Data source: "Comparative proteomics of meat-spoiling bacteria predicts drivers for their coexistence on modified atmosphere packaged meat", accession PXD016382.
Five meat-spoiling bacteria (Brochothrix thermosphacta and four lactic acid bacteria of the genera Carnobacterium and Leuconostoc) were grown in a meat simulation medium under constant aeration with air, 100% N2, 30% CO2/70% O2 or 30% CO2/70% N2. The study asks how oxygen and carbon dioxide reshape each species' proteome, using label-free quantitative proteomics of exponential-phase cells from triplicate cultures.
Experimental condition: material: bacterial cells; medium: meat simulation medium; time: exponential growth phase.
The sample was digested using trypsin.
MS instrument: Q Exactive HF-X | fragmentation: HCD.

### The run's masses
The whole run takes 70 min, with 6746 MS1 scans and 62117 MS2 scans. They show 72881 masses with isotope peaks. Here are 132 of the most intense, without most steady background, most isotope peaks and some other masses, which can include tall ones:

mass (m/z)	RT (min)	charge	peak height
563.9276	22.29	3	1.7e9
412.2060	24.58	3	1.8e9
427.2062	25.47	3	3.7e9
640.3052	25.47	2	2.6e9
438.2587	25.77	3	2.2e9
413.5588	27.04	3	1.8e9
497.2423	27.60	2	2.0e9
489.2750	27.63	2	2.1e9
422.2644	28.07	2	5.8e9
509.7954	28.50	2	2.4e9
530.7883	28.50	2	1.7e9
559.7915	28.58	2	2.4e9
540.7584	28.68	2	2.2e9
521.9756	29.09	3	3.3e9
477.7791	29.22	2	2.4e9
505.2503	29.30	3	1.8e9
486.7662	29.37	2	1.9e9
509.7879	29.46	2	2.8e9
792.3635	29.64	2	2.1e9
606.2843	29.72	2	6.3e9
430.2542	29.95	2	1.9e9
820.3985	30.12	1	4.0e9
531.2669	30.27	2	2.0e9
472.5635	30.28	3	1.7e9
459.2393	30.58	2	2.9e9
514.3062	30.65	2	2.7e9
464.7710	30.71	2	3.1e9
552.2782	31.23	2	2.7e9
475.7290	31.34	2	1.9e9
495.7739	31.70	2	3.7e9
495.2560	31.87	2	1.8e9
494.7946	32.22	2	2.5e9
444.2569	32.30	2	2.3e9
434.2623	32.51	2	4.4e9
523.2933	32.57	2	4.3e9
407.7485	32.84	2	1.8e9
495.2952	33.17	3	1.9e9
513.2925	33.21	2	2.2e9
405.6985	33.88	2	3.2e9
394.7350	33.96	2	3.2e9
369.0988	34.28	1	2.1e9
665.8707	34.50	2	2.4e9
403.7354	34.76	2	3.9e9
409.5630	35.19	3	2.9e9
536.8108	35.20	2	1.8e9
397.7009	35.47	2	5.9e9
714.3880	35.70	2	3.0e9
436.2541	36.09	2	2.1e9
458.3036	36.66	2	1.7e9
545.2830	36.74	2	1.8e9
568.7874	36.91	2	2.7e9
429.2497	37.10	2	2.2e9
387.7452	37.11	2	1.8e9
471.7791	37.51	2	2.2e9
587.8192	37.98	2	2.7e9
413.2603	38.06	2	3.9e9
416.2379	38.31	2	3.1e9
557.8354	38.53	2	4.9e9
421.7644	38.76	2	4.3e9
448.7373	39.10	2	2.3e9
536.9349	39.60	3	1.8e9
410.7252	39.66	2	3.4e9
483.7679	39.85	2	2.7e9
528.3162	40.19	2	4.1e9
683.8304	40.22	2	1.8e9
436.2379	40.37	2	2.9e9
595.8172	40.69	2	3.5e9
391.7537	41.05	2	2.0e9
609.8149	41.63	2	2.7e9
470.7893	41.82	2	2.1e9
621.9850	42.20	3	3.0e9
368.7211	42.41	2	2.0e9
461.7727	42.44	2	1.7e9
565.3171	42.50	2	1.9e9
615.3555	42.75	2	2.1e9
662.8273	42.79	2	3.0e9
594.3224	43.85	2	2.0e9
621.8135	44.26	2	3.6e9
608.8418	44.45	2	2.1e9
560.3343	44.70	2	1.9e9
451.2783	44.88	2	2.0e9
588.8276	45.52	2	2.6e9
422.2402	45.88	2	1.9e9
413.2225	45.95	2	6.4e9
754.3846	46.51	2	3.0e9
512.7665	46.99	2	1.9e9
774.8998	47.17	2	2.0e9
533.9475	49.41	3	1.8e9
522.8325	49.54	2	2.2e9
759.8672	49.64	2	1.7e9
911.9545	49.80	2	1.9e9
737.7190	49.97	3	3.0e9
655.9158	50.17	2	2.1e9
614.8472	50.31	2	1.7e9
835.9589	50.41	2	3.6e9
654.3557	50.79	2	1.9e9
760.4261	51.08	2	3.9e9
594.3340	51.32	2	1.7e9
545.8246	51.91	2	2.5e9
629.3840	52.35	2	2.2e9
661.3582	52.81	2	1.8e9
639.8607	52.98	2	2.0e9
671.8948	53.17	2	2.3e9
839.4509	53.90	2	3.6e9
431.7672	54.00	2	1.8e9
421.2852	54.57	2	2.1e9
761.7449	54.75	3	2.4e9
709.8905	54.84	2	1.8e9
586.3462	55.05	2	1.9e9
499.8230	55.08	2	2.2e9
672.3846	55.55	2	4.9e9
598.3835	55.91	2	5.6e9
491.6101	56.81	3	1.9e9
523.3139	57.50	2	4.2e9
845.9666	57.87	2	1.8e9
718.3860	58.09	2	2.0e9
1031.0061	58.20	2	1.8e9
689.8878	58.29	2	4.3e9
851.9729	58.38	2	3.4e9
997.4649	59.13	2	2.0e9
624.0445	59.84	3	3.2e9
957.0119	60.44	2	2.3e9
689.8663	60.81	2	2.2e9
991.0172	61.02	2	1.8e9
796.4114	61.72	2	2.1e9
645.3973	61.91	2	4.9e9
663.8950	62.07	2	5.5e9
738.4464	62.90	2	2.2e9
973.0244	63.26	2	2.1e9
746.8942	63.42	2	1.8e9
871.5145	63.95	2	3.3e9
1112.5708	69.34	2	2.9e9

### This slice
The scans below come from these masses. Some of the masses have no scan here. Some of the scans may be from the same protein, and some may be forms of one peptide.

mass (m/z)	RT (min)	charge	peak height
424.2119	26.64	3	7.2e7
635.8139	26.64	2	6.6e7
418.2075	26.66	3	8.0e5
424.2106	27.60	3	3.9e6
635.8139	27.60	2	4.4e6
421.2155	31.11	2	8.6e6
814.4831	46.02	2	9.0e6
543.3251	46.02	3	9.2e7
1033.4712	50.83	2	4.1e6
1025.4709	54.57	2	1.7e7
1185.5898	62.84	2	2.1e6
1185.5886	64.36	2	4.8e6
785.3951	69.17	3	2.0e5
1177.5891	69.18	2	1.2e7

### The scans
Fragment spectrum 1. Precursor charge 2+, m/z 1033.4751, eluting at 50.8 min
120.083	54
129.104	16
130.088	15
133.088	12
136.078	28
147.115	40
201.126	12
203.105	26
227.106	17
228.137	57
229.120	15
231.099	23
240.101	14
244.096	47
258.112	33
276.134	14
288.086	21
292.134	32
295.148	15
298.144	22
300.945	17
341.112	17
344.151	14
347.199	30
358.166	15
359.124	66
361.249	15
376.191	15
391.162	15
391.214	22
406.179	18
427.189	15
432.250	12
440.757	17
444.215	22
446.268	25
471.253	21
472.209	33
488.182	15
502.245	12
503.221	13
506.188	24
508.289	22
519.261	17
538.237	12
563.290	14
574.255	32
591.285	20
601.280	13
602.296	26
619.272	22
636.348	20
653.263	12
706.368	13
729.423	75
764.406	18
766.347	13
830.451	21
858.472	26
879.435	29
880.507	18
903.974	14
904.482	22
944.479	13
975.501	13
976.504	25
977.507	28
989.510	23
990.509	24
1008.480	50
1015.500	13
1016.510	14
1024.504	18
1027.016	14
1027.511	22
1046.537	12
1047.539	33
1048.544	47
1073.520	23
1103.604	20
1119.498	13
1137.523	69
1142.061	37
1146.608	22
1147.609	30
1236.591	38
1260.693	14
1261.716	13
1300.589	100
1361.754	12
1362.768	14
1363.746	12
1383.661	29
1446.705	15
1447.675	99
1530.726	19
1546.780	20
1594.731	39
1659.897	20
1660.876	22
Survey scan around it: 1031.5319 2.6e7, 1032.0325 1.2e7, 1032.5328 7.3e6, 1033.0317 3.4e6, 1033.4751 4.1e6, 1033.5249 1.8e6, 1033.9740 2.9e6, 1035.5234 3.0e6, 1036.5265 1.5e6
Assigned peaks: y1 +K (147.12); y3 +TI (361.25); y4 +M(+15.99) (508.29); y5 +Q (636.35); y6 +Q (764.41); y7 +D (879.44); y8 +E (1008.48); y9 +E (1137.52); y10 +Y (1300.59); y12 +FF (1594.73); b2 +LD (229.12); b3 +D (344.15); b5 +GA (472.21); b7 +FF (766.35); y1-H2O (129.10); y1-NH3 (130.09); y8-CH4SO (944.48); y9-CH4SO (1073.52); y10-CH4SO (1236.59); y11-CH4SO (1383.66); y12-CH4SO (1530.73); a2 (201.13); a5 (444.22); internal DGA (244.10); internal DDG (288.09); internal DDGA (359.12); imm. F (120.08); imm. Y (136.08)
Leading candidate: LDDGAFFYEEDQQM(+15.99)TIK (0.99)

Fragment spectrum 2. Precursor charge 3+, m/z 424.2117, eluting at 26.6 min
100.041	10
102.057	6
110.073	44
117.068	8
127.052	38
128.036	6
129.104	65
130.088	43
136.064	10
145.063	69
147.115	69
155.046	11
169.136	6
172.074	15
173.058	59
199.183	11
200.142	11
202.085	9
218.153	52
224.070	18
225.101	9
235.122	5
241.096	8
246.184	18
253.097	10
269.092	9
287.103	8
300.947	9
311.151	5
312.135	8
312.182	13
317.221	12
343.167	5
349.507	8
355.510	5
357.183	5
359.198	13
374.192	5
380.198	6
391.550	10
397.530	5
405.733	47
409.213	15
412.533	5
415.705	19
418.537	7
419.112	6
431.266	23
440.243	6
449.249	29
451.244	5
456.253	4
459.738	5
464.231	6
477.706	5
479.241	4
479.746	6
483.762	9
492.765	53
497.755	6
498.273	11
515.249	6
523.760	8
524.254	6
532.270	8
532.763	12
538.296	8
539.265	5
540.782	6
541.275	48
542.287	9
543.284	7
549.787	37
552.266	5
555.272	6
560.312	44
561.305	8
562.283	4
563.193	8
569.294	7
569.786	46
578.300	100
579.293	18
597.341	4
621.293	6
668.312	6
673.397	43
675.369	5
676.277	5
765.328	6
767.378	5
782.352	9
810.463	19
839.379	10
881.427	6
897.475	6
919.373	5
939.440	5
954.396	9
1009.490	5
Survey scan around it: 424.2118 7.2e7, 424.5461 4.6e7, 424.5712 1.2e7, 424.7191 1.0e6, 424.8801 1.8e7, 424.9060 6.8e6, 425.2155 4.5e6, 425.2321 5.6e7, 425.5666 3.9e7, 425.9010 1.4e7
Assigned peaks: y1 +K (147.12); y2 +A (218.15); y3 +V (317.22); y4 +N (431.27); y5 +E (560.31); y6 +I (673.40); y7 +H (810.46); y7++ (405.73); y8++ +S (449.25); y9++ +S (492.77); y10++ +N (549.79); y11++ +G (578.30); b2 +N(+0.98)G (173.06); b3 +N (287.10); b9 (954.40); b9++ (477.71); y1-H2O (129.10); y1-NH3 (130.09); y2-H2O (200.14); y5-NH3 (543.28); y8-H2O++ (440.24); y9-H2O++ (483.76); y10-H2O++ (540.78); y10-NH3++ (541.28); y11-H2O++ (569.29); y11-NH3++ (569.79); b2-H2O (155.05); b3-H2O (269.09); a2 (145.06); precursor-NH3+++ (418.54); internal GN (172.07); internal NS (202.09); internal SH (225.10); internal SSH (312.14); internal ENV (343.17); internal IEN (357.18); internal HIE (380.20); internal IENV (456.25); imm. E (102.06); imm. H (110.07)
Leading candidate: N(+0.98)GNSSHIENVAK (0.98)

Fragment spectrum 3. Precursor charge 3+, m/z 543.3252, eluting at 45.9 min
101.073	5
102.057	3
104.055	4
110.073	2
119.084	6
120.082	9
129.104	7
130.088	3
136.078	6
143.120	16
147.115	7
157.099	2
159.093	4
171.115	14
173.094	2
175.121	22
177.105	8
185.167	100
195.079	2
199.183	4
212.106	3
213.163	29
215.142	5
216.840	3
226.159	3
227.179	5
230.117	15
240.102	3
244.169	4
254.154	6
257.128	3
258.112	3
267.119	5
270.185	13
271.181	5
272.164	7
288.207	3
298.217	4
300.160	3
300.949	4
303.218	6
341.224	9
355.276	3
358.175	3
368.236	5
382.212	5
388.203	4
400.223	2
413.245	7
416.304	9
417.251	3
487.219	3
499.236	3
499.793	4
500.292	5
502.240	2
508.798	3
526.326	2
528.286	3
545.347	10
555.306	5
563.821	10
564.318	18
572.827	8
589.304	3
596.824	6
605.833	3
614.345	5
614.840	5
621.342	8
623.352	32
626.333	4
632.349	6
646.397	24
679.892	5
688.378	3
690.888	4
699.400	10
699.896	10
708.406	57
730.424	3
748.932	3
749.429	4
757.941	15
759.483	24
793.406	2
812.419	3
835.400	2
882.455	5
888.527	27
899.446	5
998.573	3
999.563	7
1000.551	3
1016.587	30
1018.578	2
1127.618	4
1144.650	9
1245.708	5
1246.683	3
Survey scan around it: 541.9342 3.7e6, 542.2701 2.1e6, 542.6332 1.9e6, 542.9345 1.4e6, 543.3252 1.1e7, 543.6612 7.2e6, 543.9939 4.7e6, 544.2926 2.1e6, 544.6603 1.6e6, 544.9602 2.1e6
Assigned peaks: y1 +R (175.12); y2 +K (303.22); y3 +L (416.30); y4 +E (545.35); y5 +T (646.40); y6 +L (759.48); y7 +E (888.53); y8 +Q (1016.59); y8++ (508.80); y9 +Q (1144.65); y9++ (572.83); y10++ +T (623.35); y11++ +L (679.89); y12++ +G (708.41); y13++ +V (757.94); b2 +IV (213.16); b3 +G (270.19); y8-H2O (998.57); y8-NH3 (999.56); y8-H2O++ (499.79); y9-NH3 (1127.62); y9-H2O++ (563.82); y9-NH3++ (564.32); y10-H2O++ (614.35); y10-NH3++ (614.84); y12-H2O++ (699.40); y12-NH3++ (699.90); y13-H2O++ (748.93); y13-NH3++ (749.43); a2 (185.17); internal VG-CO (129.10); internal GL-CO (143.12); internal VG (157.10); internal GL (171.12); internal TQ-H2O (212.11); internal LT (215.14); internal TQ (230.12); internal QE-H2O (240.10); internal GLT-H2O (254.15); internal QQ (257.13); internal QE (258.11); internal GLT (272.16); internal TQQ (358.18); internal GLTQ (400.22); internal TQQE (487.22); imm. Q (101.07); imm. E (102.06)
Leading candidate: IVGLTQQELTELKR (0.99)
Apparently also in the isolation window: KEFNLVSWNGNPPK (3+, m/z 543.96): y1 (147.12); y2 (244.17); y3 (341.22); y6 (626.33); b5 (632.35); y7 (812.42); y8 (899.45)

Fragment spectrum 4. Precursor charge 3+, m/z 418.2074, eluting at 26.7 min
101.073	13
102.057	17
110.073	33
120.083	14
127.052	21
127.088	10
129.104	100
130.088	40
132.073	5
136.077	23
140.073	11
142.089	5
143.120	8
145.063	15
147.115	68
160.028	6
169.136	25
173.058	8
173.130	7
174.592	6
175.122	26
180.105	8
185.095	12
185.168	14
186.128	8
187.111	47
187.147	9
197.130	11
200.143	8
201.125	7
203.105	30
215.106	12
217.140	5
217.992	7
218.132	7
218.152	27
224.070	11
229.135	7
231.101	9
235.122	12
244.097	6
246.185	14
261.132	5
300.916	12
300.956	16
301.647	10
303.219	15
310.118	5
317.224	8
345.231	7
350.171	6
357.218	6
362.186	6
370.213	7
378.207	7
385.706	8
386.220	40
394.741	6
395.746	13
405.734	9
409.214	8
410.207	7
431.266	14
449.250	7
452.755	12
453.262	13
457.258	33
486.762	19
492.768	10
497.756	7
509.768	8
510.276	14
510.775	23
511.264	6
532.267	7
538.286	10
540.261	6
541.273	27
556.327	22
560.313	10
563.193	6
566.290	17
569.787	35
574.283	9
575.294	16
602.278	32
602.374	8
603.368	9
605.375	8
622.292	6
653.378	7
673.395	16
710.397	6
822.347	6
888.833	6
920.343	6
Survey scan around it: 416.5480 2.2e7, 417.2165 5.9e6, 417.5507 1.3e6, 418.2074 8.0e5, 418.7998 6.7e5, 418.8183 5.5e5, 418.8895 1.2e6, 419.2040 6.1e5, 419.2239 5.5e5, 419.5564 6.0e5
Relative to scan 2, this peptide measures about 18.01 Da lighter. Recurring here: scan 2's y2, y3, y4, y5, y6, y7++, y8++ and y9++.
Assigned peaks: y1 +K (147.12); y2 +A (218.15); y3 +V (317.22); y4 +N (431.27); y5 +E (560.31); y6 +I (673.40); y7++ +H (405.73); y8++ +S (449.25); y9++ +S (492.77); y10++ +N(-17.03) (541.27); y11++ +G (569.79); b8 (822.35); y1-H2O (129.10); y1-NH3 (130.09); y2-H2O (200.14); y2-NH3 (201.13); y10-H2O++ (532.27); b6-NH3 (563.19); imm. E (102.06); imm. H (110.07)
Leading candidate: NGN(-17.03)SSHIENVAK (0.75) or something else (0.25)

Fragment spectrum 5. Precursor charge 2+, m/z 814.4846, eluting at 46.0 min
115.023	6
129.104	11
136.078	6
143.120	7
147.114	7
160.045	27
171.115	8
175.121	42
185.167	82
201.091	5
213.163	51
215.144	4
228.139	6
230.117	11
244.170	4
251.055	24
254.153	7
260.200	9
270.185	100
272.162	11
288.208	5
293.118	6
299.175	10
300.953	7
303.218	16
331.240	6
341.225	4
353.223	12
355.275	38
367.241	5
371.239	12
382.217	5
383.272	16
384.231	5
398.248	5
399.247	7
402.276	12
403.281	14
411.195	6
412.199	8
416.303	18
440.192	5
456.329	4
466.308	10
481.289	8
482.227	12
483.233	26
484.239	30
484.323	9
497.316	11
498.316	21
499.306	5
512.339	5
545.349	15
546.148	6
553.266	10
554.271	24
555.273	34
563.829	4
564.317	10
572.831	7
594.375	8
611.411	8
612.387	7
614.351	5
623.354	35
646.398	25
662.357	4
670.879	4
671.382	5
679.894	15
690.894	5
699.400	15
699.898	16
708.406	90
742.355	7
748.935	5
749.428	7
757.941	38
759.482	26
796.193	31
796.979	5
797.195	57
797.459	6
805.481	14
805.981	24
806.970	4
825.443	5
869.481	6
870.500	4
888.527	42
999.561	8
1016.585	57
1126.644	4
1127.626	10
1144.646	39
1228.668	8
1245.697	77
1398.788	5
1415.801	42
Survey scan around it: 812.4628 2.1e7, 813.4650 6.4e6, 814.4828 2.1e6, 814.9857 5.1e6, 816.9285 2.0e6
Same neutral mass as scan 3, in a different charge state and at about the same time. Recurring here: that scan's y7, y8, y9, y9++, y10++, y11++, y12++ and y13++.
Assigned peaks: y1 +R (175.12); y2 +K (303.22); y3 +L (416.30); y4 +E (545.35); y5 +T (646.40); y6 +L (759.48); y7 +E (888.53); y8 +Q (1016.59); y9 +Q (1144.65); y9++ (572.83); y10 +T (1245.70); y10++ (623.35); y11++ +L (679.89); y12 +G (1415.80); y12++ (708.41); y13++ +V (757.94); b2 +IV (213.16); b3 +G (270.19); b4 +L (383.27); b5 +T (484.32); b8 +QQE (869.48); y8-NH3 (999.56); y9-H2O (1126.64); y9-NH3 (1127.63); y9-NH3++ (564.32); y10-NH3 (1228.67); y10-H2O++ (614.35); y11-NH3++ (671.38); y12-NH3 (1398.79); y12-H2O++ (699.40); y12-NH3++ (699.90); y13-H2O++ (748.94); y13-NH3++ (749.43); b5-H2O (466.31); b6-H2O (594.38); a2 (185.17); a4 (355.28); precursor-H2O++ (805.48); internal GL-CO (143.12); internal GL (171.12); internal LT (215.14); internal TQ (230.12); internal GLT-H2O (254.15); internal GLT (272.16); precursor-H2O++ isotope (805.98)
Leading candidate: IVGLTQQELTELKR (0.99)

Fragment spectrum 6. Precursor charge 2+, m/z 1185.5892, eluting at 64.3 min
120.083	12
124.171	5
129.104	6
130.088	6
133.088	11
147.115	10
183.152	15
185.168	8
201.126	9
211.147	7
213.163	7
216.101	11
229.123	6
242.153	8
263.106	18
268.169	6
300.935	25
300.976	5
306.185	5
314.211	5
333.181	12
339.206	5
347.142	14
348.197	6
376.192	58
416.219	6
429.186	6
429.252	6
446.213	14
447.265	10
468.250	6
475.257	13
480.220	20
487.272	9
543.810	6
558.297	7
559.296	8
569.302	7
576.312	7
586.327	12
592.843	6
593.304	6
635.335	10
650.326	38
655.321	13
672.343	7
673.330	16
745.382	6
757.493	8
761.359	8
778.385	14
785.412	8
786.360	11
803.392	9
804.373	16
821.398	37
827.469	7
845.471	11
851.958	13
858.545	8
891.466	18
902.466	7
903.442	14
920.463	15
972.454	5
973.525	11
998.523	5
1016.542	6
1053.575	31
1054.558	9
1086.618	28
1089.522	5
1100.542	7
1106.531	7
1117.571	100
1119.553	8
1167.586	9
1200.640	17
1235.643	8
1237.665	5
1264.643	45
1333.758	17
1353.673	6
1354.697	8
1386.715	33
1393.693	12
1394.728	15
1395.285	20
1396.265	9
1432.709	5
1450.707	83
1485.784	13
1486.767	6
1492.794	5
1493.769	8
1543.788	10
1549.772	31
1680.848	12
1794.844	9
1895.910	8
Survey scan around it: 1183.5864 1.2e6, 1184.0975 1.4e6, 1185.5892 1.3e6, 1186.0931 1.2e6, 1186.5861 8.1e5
Assigned peaks: y1 +K (147.12); y3 +GE (333.18); y4 +M(+15.99) (480.22); y5 +I (593.30); y6 +G (650.33); y7 +Q (778.39); y8 +L (891.47); y10 +PE (1117.57); y10++ (559.30); y11 +F (1264.64); y12 +E (1393.69); y13 +G (1450.71); y14 +V (1549.77); y16 +NM (1794.84); y17 +T (1895.91); b2 +FD (263.11); b3 +L (376.19); b4 +V (475.26); b5 +T (576.31); b7 +NM (821.40); b8 +V (920.46); b10 +GE (1106.53); y1-H2O (129.10); y1-NH3 (130.09); y4-CH4SO (416.22); y6-CH4SO (586.33); y7-NH3 (761.36); y8-CH4SO (827.47); y10-CH4SO (1053.58); y10-NH3 (1100.54); y11-CH4SO (1200.64); y13-CH4SO (1386.72); y13-H2O (1432.71); y14-CH4SO (1485.78); b5-H2O (558.30); b6-H2O (672.34); b6-NH3 (673.33); b7-H2O (803.39); b7-NH3 (804.37); b8-H2O (902.47); b8-NH3 (903.44); b10-NH3 (1089.52); a3 (348.20); a4 (447.27); internal LV-CO (185.17); internal VT (201.13); internal LV (213.16); internal TN (216.10); internal DL (229.12); internal LQ (242.15); internal LVT (314.21); internal TNM (347.14); internal VTNM (446.21); internal PELQ (468.25); imm. F (120.08)
Leading candidate: FDLVTNMVGEFPELQGIM(+15.99)GEK (0.99)

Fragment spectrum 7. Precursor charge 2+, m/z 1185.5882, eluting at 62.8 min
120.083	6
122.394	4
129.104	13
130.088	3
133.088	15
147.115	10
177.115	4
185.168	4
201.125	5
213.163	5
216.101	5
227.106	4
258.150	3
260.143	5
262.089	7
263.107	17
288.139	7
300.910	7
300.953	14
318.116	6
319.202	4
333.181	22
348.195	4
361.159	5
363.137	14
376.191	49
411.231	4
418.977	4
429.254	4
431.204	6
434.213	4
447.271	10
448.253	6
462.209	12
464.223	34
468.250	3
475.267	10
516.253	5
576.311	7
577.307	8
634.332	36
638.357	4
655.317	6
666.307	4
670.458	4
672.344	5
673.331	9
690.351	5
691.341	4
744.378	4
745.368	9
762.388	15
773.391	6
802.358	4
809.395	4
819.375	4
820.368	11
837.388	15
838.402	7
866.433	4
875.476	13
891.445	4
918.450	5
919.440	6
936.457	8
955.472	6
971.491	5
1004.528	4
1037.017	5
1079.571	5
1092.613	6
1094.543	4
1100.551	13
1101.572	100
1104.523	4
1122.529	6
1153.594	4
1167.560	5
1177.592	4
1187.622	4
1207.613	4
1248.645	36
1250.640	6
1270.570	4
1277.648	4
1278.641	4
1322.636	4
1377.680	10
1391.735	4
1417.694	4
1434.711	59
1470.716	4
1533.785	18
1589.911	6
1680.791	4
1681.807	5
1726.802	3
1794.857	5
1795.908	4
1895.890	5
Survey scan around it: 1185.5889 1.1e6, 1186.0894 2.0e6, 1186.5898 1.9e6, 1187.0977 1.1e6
The same precursor as scan 6. A modification may sit on another residue here, which would move the fragments between the two sites. Shared peaks include scan 6's b2, b3, b4, b5, y1, y3, y16 and y17.
Assigned peaks: y1 +K (147.12); y3 +GE (333.18); y4 +M (464.22); y5 +I (577.31); y6 +G (634.33); y7 +Q (762.39); y8 +L (875.48); y9 +E (1004.53); y10 +P (1101.57); y11 +F (1248.65); y12 +E (1377.68); y13 +G (1434.71); y14 +V (1533.79); y15 +M(+15.99) (1680.79); y16 +N (1794.86); y17 +T (1895.89); b2 +FD (263.11); b3 +L (376.19); b4 +V (475.27); b5 +T (576.31); b6 +N (690.35); b7 +M(+15.99) (837.39); b8 +V (936.46); b10 +GE (1122.53); y1-H2O (129.10); y1-NH3 (130.09); y2-H2O (258.15); y7-H2O (744.38); y7-NH3 (745.37); y13-NH3 (1417.69); b6-H2O (672.34); b6-NH3 (673.33); b7-CH4SO (773.39); b7-H2O (819.38); b7-NH3 (820.37); b8-H2O (918.45); b8-NH3 (919.44); b10-H2O (1104.52); a3 (348.20); a7 (809.40); internal LV-CO (185.17); internal VT (201.13); internal LV (213.16); internal TN (216.10); internal PE (227.11); internal NM(+15.99) (262.09); internal MGE (318.12); internal NM(+15.99)V (361.16); internal TNM(+15.99) (363.14); internal IMGE (431.20); internal VTNM(+15.99) (462.21); internal PELQ (468.25); internal PELQGI (638.36); imm. F (120.08); y15 isotope (1681.81)
Leading candidate: FDLVTNM(+15.99)VGEFPELQGIMGEK (0.99)

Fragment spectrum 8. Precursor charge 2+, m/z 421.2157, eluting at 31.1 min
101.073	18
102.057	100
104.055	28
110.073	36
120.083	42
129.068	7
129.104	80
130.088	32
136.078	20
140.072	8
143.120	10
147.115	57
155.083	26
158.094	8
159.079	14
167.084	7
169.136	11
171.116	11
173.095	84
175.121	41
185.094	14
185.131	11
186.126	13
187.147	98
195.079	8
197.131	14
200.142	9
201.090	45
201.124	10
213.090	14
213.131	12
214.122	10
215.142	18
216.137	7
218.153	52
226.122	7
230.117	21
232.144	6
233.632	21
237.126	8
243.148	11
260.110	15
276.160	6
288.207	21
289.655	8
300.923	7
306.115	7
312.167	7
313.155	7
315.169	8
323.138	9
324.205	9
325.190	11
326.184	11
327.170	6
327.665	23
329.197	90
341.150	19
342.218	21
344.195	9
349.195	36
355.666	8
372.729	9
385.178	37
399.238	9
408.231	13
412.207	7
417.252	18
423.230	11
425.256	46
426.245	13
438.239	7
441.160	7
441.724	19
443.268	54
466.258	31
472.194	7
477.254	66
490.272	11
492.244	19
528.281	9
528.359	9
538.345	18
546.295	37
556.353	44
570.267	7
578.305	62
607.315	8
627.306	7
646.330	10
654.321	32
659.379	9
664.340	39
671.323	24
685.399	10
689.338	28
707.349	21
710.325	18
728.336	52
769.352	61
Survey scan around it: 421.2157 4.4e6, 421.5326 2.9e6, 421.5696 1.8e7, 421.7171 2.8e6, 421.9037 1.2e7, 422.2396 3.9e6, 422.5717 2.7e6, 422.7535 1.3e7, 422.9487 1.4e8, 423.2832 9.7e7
Assigned peaks: y1 +K (147.12); y2 +E (276.16); y3 +F (423.23); y4 +M(+15.99) (570.27); y5 +T (671.32); y6 +G (728.34); b2 +IG (171.12); y1-H2O (129.10); y1-NH3 (130.09); y5-CH4SO (607.32); y6-CH4SO (664.34); y6-H2O (710.33); y6-H2O++ (355.67); a2 (143.12); precursor-H2O++ (412.21); imm. E (102.06); imm. M (104.06); imm. F (120.08)
Leading candidate: IGTM(+15.99)FEK (0.90)
Apparently also in the isolation window: KNVTIETGAMAK (3+, m/z 421.57): y2 (218.15); b2 (243.15); b3 (342.22); y3 (349.20); b4 (443.27); y5 (477.25); b5 (556.35); y6 (578.31); b6 (685.40); y7 (707.35)

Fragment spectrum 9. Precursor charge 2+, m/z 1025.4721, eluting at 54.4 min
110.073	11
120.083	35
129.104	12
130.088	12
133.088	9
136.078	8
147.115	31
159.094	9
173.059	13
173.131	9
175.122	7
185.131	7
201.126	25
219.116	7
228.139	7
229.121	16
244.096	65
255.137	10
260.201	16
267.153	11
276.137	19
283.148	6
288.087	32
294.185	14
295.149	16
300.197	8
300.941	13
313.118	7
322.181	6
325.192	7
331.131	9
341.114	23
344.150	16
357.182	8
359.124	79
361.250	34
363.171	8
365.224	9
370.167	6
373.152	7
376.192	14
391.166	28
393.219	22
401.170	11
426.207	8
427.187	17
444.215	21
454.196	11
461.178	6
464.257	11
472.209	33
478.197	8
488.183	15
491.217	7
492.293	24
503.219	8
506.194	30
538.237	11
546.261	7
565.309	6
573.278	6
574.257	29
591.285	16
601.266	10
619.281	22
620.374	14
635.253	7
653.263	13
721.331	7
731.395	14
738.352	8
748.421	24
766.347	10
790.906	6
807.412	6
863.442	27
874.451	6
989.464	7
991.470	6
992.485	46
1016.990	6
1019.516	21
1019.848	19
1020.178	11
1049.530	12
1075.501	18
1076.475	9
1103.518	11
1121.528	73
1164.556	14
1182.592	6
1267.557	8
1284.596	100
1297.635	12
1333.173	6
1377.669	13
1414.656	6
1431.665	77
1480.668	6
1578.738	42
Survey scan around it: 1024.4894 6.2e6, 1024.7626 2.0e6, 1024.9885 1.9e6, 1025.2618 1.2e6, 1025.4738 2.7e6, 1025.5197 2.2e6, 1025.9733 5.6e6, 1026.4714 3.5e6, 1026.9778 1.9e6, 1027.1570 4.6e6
Relative to scan 1, this peptide measures about 16.01 Da lighter. Shared peaks include that scan's b2, b3, b5, b7, y1 and y3. Moved by the same mass: that scan's y4 to 492.29, y7 to 863.44, y8 to 992.49, y9 to 1121.53, y10 to 1284.60.
Assigned peaks: y1 +K (147.12); y2 +I (260.20); y3 +T (361.25); y4 +M (492.29); y7 +DQQ (863.44); y8 +E (992.49); y9 +E (1121.53); y10 +Y (1284.60); y11 +F (1431.67); y12 +F (1578.74); b2 +LD (229.12); b3 +D (344.15); b4 +G (401.17); b5 +A (472.21); b6 +F (619.28); b7 +F (766.35); y1-H2O (129.10); y1-NH3 (130.09); y9-H2O (1103.52); y10-NH3 (1267.56); b5-H2O (454.20); b6-H2O (601.27); a2 (201.13); a5 (444.22); a6 (591.29); a7 (738.35); internal DG (173.06); internal AF (219.12); internal DQ (244.10); internal FF-CO (267.15); internal GAF (276.14); internal DDG (288.09); internal FF (295.15); internal DDGA (359.12); internal DGAF (391.17); imm. F (120.08); imm. Y (136.08)
Leading candidate: LDDGAFFYEEDQQMTIK (0.99)

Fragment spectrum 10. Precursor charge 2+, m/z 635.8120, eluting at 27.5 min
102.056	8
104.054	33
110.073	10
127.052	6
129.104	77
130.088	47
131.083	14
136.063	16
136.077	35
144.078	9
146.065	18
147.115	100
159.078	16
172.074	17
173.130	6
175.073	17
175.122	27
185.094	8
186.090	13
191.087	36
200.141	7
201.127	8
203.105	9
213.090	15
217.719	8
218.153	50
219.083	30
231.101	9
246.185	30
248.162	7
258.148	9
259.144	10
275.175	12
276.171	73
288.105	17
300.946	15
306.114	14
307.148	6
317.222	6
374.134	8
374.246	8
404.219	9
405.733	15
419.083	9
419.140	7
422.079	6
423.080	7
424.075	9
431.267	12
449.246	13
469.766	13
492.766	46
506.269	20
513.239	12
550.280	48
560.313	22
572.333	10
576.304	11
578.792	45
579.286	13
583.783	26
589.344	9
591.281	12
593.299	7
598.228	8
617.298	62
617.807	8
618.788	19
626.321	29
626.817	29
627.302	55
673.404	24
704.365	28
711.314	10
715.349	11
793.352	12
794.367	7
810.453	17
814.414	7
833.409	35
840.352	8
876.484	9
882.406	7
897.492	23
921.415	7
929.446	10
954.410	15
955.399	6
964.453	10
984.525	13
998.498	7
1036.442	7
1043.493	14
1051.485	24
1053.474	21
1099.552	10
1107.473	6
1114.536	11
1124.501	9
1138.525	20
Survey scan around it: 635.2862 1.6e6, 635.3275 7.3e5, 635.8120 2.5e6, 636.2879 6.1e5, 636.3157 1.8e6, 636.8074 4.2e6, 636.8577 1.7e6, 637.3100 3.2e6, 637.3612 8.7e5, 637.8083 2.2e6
The same neutral mass as scan 2, in a different charge state. A modification may sit on another residue here, which would move the fragments between the two sites. The peaks in common include that scan's y2, y3, y4, y5, y7, y7++, y8++ and y9++.
Assigned peaks: y1 +K (147.12); y2 +A (218.15); y3 +V (317.22); y4 +N (431.27); y5 +E (560.31); y7 +HI (810.45); y7++ (405.73); y8 +S (897.49); y8++ (449.25); y9 +S (984.53); y9++ (492.77); y10 +N(+0.98) (1099.55); y10++ (550.28); y11++ +G (578.79); b2 +NG (172.07); b4 +N(+0.98)S (374.13); b6 +SH (598.23); b7 +I (711.31); b8 +E (840.35); b9 +N (954.41); b10 +V (1053.47); b11 +A (1124.50); y1-H2O (129.10); y1-NH3 (130.09); y2-H2O (200.14); y2-NH3 (201.13); b10-NH3 (1036.44); b11-NH3 (1107.47); a2 (144.08); precursor-NH3++ (627.30); imm. E (102.06); imm. H (110.07)
Leading candidate: NGN(+0.98)SSHIENVAK (0.99)

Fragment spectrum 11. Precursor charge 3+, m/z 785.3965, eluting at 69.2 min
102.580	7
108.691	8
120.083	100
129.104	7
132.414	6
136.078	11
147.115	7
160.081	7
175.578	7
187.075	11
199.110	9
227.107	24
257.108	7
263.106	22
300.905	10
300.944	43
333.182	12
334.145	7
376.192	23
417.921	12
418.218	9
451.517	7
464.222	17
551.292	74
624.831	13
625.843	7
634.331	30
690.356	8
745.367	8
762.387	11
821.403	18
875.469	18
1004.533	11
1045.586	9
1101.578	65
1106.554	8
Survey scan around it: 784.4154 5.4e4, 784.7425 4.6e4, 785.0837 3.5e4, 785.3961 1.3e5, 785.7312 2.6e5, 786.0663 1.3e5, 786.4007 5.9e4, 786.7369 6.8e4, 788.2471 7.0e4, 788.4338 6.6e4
Against scan 7, the neutral mass is about 15.99 Da lighter. Recurring here: that scan's b3, b6, y1, y3, y4, y6, y7 and y10. Moved by the same mass: scan 7's b7 to 821.40.
Assigned peaks: y1 +K (147.12); y3 +GE (333.18); y4 +M (464.22); y6 +GI (634.33); y7 +Q (762.39); y10 +PEL (1101.58); y10++ (551.29); y11++ +F (624.83); b2 +FD (263.11); b3 +L (376.19); b6 +VTN (690.36); b7 +M (821.40); y1-H2O (129.10); y7-NH3 (745.37); internal GE (187.08); internal PE-CO (199.11); internal PE (227.11); internal GEF (334.15); imm. F (120.08)
Leading candidate: FDLVTNMVGEFPELQGIMGEK (0.99)

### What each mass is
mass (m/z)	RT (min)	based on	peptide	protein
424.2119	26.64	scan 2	N(+0.98)GNSSHIENVAK	glyS
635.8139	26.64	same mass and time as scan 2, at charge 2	N(+0.98)GNSSHIENVAK	glyS
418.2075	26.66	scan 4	NGN(-17.03)SSHIENVAK (uncertain)	glyS, if the peptide is right
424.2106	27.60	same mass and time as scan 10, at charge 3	NGN(+0.98)SSHIENVAK	glyS
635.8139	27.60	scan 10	NGN(+0.98)SSHIENVAK	glyS
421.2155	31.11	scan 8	IGTM(+15.99)FEK	glyS
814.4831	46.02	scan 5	IVGLTQQELTELKR	glyS
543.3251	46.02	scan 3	IVGLTQQELTELKR	glyS
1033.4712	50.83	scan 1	LDDGAFFYEEDQQM(+15.99)TIK	glyS
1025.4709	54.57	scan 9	LDDGAFFYEEDQQMTIK	glyS
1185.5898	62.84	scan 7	FDLVTNM(+15.99)VGEFPELQGIMGEK	glyS
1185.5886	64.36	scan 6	FDLVTNMVGEFPELQGIM(+15.99)GEK	glyS
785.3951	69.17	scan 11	FDLVTNMVGEFPELQGIMGEK	glyS
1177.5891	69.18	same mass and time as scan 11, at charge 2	FDLVTNMVGEFPELQGIMGEK	glyS

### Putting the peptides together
- Scans 1, 2, 3, 5, 6, 7, 8, 9, 10 and 11: 5 peptides of Glycine--tRNA ligase beta subunit (glyS, A0A7Z8G3R4). These scans cover residues 302-313, 323-339, 354-360, 374-387 and 394-414 of its 694 residues. Scan 4 may belong here too.